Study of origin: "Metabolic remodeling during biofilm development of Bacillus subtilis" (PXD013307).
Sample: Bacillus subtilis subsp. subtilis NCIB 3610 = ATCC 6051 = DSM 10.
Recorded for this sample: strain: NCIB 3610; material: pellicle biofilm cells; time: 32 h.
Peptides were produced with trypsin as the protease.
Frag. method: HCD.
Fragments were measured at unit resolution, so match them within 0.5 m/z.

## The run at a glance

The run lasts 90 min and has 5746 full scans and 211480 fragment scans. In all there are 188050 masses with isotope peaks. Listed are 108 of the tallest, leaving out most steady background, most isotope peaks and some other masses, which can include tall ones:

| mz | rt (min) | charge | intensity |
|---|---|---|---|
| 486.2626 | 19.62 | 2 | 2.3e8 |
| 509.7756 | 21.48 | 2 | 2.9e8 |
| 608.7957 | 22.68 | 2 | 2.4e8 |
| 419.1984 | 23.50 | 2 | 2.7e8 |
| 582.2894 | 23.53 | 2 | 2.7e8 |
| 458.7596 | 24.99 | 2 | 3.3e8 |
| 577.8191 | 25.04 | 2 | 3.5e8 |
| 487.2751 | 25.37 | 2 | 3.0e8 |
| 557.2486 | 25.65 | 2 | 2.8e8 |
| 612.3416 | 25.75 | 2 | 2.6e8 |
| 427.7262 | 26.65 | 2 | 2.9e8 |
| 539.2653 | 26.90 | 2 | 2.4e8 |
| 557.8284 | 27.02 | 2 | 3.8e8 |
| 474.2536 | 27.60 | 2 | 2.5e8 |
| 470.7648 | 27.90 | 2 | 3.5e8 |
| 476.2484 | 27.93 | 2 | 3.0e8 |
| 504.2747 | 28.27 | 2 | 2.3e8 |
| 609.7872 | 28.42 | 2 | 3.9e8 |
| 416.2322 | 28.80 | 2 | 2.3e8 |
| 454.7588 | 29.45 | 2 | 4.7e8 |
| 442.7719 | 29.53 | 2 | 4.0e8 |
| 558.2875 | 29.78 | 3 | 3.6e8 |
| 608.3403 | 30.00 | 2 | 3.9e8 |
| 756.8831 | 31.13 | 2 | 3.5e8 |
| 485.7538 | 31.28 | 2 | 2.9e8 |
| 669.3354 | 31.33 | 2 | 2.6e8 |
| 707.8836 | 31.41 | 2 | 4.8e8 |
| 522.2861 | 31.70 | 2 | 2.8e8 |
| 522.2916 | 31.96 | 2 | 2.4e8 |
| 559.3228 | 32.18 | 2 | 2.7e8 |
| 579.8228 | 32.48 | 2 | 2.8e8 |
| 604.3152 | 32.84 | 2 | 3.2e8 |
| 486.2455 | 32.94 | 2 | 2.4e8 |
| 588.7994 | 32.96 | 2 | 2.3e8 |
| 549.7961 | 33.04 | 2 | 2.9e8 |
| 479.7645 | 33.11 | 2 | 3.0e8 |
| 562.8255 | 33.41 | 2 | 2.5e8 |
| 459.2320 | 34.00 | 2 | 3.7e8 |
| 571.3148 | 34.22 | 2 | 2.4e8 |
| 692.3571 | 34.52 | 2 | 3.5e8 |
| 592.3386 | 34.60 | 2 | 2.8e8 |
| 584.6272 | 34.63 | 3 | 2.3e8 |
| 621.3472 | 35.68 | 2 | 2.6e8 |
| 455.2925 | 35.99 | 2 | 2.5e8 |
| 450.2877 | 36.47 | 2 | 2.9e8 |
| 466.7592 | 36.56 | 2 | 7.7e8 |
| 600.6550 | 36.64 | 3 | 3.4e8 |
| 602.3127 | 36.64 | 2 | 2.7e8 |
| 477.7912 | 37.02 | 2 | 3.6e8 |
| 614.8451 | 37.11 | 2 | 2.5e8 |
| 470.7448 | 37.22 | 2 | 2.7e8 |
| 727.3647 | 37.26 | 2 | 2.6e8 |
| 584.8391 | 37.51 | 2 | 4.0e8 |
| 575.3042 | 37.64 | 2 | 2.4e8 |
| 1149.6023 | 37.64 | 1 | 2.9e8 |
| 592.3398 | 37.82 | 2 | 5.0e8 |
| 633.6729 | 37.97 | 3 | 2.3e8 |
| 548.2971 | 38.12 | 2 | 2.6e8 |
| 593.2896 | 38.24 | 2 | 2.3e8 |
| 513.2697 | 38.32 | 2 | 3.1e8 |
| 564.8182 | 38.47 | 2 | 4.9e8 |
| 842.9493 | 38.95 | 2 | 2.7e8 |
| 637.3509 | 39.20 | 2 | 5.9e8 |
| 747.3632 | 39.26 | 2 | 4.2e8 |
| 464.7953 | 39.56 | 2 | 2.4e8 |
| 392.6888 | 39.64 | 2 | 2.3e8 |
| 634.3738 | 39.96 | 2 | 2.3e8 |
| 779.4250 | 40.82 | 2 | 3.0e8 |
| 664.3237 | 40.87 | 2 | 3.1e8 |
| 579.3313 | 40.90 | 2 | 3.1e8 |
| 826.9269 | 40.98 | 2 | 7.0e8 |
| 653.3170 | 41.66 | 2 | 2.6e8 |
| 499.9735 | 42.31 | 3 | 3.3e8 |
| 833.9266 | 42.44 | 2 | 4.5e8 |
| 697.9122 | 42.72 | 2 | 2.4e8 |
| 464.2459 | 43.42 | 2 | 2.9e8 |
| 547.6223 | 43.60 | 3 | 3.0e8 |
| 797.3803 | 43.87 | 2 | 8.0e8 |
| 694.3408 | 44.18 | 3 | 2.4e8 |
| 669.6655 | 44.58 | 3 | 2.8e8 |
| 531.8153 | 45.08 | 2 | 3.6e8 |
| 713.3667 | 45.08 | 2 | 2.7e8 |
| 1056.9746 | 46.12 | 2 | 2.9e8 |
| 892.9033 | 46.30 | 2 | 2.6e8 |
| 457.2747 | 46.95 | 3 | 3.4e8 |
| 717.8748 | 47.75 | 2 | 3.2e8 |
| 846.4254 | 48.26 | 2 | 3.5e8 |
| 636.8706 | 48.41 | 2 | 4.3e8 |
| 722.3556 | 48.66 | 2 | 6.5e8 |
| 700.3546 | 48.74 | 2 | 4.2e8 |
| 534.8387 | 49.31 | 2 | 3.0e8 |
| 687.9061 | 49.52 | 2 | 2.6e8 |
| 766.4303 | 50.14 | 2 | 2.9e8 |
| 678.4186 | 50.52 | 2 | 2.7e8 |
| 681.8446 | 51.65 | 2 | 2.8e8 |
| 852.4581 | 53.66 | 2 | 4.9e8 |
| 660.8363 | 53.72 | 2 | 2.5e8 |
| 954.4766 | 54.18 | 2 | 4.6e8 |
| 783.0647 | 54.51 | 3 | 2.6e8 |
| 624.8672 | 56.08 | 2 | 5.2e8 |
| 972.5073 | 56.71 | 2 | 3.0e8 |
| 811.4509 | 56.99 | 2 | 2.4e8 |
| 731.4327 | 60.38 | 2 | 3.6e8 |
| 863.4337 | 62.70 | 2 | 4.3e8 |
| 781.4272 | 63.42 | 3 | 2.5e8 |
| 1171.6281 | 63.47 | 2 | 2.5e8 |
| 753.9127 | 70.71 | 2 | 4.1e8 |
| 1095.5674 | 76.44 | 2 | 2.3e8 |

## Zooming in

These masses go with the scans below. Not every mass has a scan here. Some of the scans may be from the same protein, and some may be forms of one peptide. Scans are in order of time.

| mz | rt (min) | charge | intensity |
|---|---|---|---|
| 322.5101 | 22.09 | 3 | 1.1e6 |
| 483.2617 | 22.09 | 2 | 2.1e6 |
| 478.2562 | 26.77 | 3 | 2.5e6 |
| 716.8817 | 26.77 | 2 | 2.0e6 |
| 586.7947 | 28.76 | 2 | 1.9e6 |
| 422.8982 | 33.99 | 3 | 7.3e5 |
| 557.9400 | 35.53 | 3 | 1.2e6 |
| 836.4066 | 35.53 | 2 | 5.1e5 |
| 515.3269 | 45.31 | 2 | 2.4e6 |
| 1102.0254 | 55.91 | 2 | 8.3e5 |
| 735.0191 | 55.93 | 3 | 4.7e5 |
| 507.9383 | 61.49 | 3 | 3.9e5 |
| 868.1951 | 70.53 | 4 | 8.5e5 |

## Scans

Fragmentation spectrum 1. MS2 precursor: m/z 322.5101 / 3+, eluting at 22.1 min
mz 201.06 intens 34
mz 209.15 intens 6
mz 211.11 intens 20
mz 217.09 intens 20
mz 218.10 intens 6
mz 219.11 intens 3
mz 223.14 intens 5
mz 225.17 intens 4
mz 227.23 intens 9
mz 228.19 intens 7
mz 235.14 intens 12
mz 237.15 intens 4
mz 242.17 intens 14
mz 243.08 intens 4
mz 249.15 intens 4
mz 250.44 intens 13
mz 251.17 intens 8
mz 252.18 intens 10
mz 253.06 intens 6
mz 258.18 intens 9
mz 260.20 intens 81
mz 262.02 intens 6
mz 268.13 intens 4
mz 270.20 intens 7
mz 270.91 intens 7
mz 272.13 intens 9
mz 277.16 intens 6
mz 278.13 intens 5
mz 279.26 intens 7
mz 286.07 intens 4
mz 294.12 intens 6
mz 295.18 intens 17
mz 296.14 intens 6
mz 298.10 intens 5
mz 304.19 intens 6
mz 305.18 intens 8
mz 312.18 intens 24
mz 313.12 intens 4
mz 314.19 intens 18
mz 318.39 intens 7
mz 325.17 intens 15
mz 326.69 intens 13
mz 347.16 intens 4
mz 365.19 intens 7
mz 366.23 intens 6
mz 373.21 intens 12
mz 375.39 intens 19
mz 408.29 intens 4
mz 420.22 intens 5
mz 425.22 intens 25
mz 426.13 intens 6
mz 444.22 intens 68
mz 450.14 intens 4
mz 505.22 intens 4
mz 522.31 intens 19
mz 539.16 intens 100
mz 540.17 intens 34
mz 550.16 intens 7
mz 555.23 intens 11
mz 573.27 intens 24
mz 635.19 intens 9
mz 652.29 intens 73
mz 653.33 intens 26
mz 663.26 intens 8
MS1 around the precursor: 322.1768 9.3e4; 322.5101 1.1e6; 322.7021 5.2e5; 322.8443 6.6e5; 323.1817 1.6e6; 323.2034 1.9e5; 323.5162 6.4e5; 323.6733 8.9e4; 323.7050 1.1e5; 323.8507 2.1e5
ID: SEPLNLHR [confident, 99%]
From: N-acetylmuramic acid 6-phosphate etherase (murQ, Q45582)
Ions assigned:
mz,ion
539.16,y4
652.29,y5
540.17,y4 iso1
653.33,y5 iso1
425.22,y3
312.18,y2
217.09,b2
375.39,y6++
314.19,b3
295.18,y2-NH3
326.69,y5++
426.13,y3 iso1

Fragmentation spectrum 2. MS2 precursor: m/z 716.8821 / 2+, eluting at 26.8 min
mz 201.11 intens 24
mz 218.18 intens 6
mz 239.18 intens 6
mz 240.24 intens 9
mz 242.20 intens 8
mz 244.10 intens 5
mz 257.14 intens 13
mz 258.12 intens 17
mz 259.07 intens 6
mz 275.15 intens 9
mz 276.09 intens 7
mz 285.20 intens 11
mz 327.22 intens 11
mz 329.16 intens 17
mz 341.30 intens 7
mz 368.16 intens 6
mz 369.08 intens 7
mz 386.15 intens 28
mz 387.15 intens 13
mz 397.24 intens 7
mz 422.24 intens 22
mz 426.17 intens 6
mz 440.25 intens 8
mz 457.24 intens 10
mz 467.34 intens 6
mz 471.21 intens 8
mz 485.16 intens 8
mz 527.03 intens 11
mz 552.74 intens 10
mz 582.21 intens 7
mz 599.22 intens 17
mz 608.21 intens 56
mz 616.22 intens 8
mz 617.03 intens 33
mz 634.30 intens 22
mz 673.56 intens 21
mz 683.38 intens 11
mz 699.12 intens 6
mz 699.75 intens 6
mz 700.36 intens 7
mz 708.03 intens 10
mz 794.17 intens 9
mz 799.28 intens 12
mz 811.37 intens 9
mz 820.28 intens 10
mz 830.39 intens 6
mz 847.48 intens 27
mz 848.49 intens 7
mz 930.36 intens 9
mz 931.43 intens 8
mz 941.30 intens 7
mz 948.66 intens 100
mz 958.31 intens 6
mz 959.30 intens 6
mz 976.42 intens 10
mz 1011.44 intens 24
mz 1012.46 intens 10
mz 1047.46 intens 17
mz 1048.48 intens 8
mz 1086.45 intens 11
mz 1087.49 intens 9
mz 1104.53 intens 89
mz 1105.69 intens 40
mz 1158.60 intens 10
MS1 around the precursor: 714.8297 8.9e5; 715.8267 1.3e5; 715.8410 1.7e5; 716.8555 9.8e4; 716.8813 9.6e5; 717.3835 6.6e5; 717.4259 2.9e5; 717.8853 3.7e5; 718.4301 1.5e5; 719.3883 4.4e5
ID: SLQGVTGRPDFQK [confident, 99%]
From: Replicative helicase loader DnaI (dnaI, P06567)
Ions assigned:
mz,ion
948.66,y8
1104.53,y10
1105.69,y10 iso1
617.03,y11++
386.15,b4
847.48,y7
201.11,b2
1011.44,b10
634.30,y5
422.24,y3
673.56,y12++
258.12,y2-NH3
329.16,b3
1047.46,y9
257.14,y2-H2O
799.28,b8
457.24,a5
708.03,precursor-H2O++
1012.46,b10 iso1
552.74,y10++
1158.60,b11
275.15,y2
1048.48,y9 iso1
485.16,b5
616.22,y5-H2O
848.49,y7 iso1
369.08,b4-NH3
368.16,b4-H2O
830.39,y7-NH3
467.34,b5-H2O

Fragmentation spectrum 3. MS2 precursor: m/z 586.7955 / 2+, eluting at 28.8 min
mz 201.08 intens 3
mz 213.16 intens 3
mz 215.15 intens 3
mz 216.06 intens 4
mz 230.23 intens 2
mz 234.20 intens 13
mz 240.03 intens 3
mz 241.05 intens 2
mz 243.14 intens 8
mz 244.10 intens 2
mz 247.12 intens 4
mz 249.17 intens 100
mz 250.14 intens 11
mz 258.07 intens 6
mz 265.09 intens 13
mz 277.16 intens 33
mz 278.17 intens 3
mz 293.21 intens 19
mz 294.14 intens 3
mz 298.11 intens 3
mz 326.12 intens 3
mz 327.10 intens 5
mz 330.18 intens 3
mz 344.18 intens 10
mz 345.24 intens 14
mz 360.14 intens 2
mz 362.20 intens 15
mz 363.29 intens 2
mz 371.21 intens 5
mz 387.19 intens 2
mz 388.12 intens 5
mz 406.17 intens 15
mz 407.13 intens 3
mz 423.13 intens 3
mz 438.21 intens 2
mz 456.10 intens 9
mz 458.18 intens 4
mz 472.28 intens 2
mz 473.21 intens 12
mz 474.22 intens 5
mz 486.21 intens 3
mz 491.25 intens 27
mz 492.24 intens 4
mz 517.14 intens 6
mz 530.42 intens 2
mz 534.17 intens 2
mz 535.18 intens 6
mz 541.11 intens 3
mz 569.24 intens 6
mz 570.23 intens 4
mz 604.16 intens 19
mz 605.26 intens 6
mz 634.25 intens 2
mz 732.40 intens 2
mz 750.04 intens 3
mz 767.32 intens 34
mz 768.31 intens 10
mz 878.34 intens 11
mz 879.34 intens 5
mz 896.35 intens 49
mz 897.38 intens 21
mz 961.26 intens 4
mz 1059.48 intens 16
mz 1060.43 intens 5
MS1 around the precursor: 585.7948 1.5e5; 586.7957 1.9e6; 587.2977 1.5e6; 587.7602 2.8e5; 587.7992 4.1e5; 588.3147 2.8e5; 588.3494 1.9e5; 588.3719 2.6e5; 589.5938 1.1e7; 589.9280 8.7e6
ID: LYEYIEQSK [confident, 99%]
From: Replicative helicase loader DnaI (dnaI, P06567)
Ions assigned:
mz,ion
249.17,a2
896.35,y7
767.32,y6
277.16,b2
491.25,y4
897.38,y7 iso1
604.16,y5
1059.48,y8
362.20,y3
406.17,b3
345.24,y3-NH3
234.20,y2
473.21,y4-H2O
878.34,y7-H2O
344.18,y3-H2O
768.31,y6 iso1
569.24,b4
605.26,y5 iso1
1060.43,y8 iso1
388.12,b3-H2O
216.06,y2-H2O
492.24,y4 iso1
407.13,b3 iso1
363.29,y3 iso1

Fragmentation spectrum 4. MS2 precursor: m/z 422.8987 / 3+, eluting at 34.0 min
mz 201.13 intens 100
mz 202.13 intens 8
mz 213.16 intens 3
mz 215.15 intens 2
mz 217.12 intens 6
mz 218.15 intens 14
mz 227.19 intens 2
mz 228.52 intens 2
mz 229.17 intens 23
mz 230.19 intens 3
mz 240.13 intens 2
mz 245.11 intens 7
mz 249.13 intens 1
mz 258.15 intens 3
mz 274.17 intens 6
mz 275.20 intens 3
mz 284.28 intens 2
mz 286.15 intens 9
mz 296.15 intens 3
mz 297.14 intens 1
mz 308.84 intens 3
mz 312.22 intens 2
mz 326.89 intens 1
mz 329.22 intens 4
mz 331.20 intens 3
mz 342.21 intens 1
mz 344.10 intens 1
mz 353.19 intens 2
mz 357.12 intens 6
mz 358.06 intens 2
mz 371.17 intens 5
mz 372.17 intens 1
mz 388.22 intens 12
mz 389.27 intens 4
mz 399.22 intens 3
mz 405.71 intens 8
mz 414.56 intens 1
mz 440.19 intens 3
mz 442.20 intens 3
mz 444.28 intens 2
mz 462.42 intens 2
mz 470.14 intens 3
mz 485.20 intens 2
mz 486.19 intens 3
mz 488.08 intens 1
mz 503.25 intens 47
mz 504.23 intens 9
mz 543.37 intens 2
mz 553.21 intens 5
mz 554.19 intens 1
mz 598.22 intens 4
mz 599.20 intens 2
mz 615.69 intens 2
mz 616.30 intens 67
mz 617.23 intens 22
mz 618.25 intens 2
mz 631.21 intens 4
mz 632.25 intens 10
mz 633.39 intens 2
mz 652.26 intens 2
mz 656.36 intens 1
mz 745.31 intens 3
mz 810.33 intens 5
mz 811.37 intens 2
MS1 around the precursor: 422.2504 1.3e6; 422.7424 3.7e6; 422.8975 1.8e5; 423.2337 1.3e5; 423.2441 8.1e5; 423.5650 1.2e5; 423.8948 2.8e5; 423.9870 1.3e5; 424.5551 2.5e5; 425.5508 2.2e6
ID: DEVIGTVLQHR [confident, 99%]
From: Replicative helicase loader DnaI (dnaI, P06567)
Ions assigned:
mz,ion
503.25,y9-NH3++ or y9-H2O++
229.17,b4++
218.15,y5+++
405.71,y7++
245.11,b2
810.33,y7
553.21,y4
440.19,y3
652.26,y5
462.42,y8++
312.22,y2
811.37,y7 iso1
554.19,y4 iso1

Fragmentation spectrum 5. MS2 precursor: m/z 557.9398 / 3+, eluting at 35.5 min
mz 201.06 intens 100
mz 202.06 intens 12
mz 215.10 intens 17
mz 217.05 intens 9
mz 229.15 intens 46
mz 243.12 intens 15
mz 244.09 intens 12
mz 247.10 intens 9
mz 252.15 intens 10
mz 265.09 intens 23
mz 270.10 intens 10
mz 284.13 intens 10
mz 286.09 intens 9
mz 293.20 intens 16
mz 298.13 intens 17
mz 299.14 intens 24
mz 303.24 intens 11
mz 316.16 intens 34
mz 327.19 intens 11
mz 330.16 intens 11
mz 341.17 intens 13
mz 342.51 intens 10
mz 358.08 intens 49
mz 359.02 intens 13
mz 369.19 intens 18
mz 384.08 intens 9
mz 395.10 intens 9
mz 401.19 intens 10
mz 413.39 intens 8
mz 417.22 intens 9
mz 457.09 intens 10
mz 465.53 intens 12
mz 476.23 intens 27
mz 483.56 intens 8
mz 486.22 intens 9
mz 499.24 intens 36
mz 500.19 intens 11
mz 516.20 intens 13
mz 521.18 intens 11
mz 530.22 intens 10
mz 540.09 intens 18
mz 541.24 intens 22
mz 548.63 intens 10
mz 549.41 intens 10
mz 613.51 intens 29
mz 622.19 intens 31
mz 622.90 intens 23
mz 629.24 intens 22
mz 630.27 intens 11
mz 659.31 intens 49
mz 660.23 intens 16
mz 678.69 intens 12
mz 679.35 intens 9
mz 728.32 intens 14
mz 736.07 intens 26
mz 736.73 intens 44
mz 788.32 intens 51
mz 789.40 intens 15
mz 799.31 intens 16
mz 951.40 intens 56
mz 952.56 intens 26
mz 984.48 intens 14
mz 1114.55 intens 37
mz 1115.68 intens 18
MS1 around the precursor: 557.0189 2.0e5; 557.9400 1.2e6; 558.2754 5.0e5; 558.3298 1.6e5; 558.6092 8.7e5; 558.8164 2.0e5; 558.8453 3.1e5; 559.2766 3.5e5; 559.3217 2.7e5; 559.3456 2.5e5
ID: SIDIEYYEC(+57.02)PVKR [confident, 99%]
From: Replicative helicase loader DnaI (dnaI, P06567)
Ions assigned:
mz,ion
201.06,b2
951.40,y7
788.32,y6
659.31,y5
736.73,y11++
1114.55,y8
499.24,y4
316.16,b3
622.19,y9++
476.23,y7++
952.56,y7 iso1
1115.68,y8 iso1
298.13,b3-H2O
660.23,y5 iso1
789.40,y6 iso1
678.69,y10++
330.16,y5++
303.24,y2
500.19,y4 iso1
530.22,a5
401.19,a4
286.09,y2-NH3

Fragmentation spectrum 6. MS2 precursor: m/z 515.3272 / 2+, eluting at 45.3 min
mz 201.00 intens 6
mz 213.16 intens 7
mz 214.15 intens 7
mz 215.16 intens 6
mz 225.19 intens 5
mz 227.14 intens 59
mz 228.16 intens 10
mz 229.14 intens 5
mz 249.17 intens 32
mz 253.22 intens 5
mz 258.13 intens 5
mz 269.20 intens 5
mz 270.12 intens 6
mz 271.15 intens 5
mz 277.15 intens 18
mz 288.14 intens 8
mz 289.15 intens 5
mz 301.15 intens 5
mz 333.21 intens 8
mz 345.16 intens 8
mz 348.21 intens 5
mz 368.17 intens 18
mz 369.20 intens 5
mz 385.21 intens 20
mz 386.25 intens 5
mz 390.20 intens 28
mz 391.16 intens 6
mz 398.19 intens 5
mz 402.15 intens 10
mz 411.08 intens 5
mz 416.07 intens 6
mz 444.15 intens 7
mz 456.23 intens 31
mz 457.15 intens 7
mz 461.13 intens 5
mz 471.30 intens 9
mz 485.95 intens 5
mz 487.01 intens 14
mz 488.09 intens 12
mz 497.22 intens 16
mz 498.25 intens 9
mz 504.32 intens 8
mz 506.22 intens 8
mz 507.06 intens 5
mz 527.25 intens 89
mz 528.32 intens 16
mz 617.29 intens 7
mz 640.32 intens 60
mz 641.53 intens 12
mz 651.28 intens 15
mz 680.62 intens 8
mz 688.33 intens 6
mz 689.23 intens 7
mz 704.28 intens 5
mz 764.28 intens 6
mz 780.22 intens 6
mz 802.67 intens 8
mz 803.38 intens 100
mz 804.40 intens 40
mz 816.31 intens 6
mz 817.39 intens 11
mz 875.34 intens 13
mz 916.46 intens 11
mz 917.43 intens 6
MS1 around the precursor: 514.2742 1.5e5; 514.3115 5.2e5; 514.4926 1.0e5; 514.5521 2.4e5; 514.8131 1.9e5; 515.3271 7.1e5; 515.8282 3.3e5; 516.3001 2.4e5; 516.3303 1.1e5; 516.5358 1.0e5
ID: ILYLAAPIR [confident, 99%]
From: Replicative helicase loader DnaI (dnaI, P06567)
Ions assigned:
mz,ion
803.38,y7
527.25,y5
640.32,y6
227.14,b2
804.40,y7 iso1
456.23,y4
390.20,b3
385.21,y3
368.17,y3-NH3
528.32,y5 iso1
916.46,y8
402.15,y7++
506.22,precursor-H2O++
288.14,y2
457.15,y4 iso1
617.29,a6
391.16,b3 iso1
270.12,y2-H2O
917.43,y8 iso1
386.25,y3 iso1
369.20,y3-NH3 iso1

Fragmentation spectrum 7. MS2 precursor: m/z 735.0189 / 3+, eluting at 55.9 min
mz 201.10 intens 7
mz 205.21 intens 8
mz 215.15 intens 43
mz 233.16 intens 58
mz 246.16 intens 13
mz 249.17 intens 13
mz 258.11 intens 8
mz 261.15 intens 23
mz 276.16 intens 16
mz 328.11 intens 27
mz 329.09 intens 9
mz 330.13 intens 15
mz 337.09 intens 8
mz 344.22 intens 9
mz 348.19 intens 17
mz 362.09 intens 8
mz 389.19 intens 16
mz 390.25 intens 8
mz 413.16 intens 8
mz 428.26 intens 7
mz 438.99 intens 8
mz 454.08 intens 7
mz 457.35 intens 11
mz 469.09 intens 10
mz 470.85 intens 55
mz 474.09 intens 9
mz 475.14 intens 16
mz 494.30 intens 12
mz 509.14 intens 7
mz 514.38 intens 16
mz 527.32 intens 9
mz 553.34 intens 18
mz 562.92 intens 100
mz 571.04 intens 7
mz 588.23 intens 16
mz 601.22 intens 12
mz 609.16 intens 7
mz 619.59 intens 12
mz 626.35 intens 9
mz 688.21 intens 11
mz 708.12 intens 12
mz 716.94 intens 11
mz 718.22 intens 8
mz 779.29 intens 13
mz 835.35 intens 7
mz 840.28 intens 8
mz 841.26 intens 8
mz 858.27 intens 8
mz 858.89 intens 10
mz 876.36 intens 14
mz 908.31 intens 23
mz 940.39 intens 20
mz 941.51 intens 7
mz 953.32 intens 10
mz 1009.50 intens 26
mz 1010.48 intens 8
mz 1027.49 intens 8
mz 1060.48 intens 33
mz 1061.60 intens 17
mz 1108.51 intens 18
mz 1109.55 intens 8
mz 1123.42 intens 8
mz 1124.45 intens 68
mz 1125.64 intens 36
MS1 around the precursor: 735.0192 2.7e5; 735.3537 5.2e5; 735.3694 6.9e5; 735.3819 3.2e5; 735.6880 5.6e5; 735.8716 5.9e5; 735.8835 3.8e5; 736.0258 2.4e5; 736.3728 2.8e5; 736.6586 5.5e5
ID: MSQQLPTFFSSNFSPDELK [probable, 90%]
From: Replicative helicase loader DnaI (dnaI, P06567)
Ions assigned:
mz,ion
908.31,b16++
389.19,y3
475.14,b4
588.23,b5
330.13,b3-NH3
601.22,y5
688.21,y6
1123.42,y10
201.10,b2-H2O
835.35,y7

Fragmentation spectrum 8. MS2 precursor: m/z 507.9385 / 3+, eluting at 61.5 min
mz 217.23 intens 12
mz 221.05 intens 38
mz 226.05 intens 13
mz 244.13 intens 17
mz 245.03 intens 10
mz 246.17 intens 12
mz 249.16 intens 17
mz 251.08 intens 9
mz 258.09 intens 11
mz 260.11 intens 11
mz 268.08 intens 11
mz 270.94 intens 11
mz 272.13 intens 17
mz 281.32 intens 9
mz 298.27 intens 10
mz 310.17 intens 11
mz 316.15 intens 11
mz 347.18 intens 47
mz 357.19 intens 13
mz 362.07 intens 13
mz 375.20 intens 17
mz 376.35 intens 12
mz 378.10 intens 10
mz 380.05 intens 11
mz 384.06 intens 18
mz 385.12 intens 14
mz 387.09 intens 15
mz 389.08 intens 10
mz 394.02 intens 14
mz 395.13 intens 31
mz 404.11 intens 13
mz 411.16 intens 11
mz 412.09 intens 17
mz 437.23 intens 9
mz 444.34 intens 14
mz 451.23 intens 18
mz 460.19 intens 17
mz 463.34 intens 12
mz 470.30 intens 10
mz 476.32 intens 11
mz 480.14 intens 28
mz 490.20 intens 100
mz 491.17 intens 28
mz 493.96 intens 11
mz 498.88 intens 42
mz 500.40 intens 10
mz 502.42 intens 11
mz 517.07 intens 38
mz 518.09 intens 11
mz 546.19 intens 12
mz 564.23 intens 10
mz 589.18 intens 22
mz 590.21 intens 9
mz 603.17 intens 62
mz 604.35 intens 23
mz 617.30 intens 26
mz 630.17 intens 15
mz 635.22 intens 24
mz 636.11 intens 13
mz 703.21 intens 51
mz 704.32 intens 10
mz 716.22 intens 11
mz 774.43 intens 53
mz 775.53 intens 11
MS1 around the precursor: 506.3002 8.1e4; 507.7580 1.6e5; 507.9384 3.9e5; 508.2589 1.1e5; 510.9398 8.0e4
ID: TFMLAAIANELAEK [confident, 99%]
From: Replicative helicase loader DnaI (dnaI, P06567)
Ions assigned:
mz,ion
774.43,y7
703.21,y6
347.18,y3
221.05,a2
635.22,b6
589.18,y5
249.16,b2
460.19,y4
444.34,y8++
362.07,b3-H2O
546.19,b5-H2O
775.53,y7 iso1
380.05,b3
704.32,y6 iso1
564.23,b5
590.21,y5 iso1

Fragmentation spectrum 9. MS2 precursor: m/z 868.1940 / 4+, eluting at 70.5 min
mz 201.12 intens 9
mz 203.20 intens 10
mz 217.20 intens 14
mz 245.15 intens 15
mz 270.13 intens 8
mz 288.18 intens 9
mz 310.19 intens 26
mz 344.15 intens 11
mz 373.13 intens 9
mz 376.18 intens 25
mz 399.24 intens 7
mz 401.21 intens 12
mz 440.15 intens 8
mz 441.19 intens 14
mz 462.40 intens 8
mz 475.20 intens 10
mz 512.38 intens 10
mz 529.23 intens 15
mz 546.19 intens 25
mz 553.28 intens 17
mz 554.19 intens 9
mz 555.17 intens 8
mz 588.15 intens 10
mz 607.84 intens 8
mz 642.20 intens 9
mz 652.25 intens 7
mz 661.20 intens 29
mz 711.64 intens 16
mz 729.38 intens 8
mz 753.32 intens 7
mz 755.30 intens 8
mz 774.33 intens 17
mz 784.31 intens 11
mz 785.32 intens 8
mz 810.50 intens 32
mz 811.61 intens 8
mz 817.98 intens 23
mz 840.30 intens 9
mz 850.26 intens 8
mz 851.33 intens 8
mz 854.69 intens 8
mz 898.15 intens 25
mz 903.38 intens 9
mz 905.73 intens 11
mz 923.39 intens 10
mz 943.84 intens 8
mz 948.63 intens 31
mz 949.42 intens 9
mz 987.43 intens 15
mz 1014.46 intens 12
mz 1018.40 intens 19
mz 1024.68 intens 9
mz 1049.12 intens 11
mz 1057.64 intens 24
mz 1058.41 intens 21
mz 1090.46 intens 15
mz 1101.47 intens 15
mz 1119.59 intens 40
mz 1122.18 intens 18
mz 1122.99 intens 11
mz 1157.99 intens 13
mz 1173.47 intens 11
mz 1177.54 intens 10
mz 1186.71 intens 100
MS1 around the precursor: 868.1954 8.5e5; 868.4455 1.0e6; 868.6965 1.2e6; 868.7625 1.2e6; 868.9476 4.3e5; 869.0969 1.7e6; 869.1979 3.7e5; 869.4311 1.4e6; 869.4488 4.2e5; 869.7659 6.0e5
Against scan 4, this peptide measures about 2203.07 Da heavier. Shared peaks include that scan's y3, y4, y5, y7 and y8++.
ID: TTPVLMLDDIGAESMTSWVRDEVIGTVLQHR [confident, 99%]
From: Replicative helicase loader DnaI (dnaI, P06567)
Ions assigned:
mz,ion
810.50,y7
948.63,y16++
898.15,y15++
1057.64,y18++ or y28+++
1122.18,y19++
553.28,y4
1157.99,y20++
1014.46,y17++
512.38,b5
203.20,b2
923.39,y8
554.19,y4 iso1
1024.68,b19++ or y27+++
462.40,y8++
440.15,y3
854.69,y14++
811.61,y7 iso1
399.24,b4
753.32,y6
652.25,y5

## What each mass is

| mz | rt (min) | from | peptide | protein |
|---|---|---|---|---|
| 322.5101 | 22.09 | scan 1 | SEPLNLHR | murQ |
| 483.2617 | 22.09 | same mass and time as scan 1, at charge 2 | SEPLNLHR | murQ |
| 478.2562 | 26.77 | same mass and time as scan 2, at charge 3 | SLQGVTGRPDFQK | dnaI |
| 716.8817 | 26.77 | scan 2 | SLQGVTGRPDFQK | dnaI |
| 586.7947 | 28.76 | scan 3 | LYEYIEQSK | dnaI |
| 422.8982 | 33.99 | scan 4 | DEVIGTVLQHR | dnaI |
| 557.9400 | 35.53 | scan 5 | SIDIEYYEC(+57.02)PVKR | dnaI |
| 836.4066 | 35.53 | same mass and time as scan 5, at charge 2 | SIDIEYYEC(+57.02)PVKR | dnaI |
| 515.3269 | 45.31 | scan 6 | ILYLAAPIR | dnaI |
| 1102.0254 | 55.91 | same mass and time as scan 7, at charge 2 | MSQQLPTFFSSNFSPDELK | dnaI |
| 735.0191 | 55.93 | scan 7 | MSQQLPTFFSSNFSPDELK | dnaI |
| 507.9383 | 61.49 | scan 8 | TFMLAAIANELAEK | dnaI |
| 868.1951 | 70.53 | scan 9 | TTPVLMLDDIGAESMTSWVRDEVIGTVLQHR | dnaI |

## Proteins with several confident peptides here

- Scans 2, 3, 4, 5, 6, 7, 8 and 9: 8 peptides of Replicative helicase loader DnaI (dnaI, P06567). These scans cover residues 7-19, 57-65, 93-105, 175-188, 222-271 and 294-302 of its 311 residues.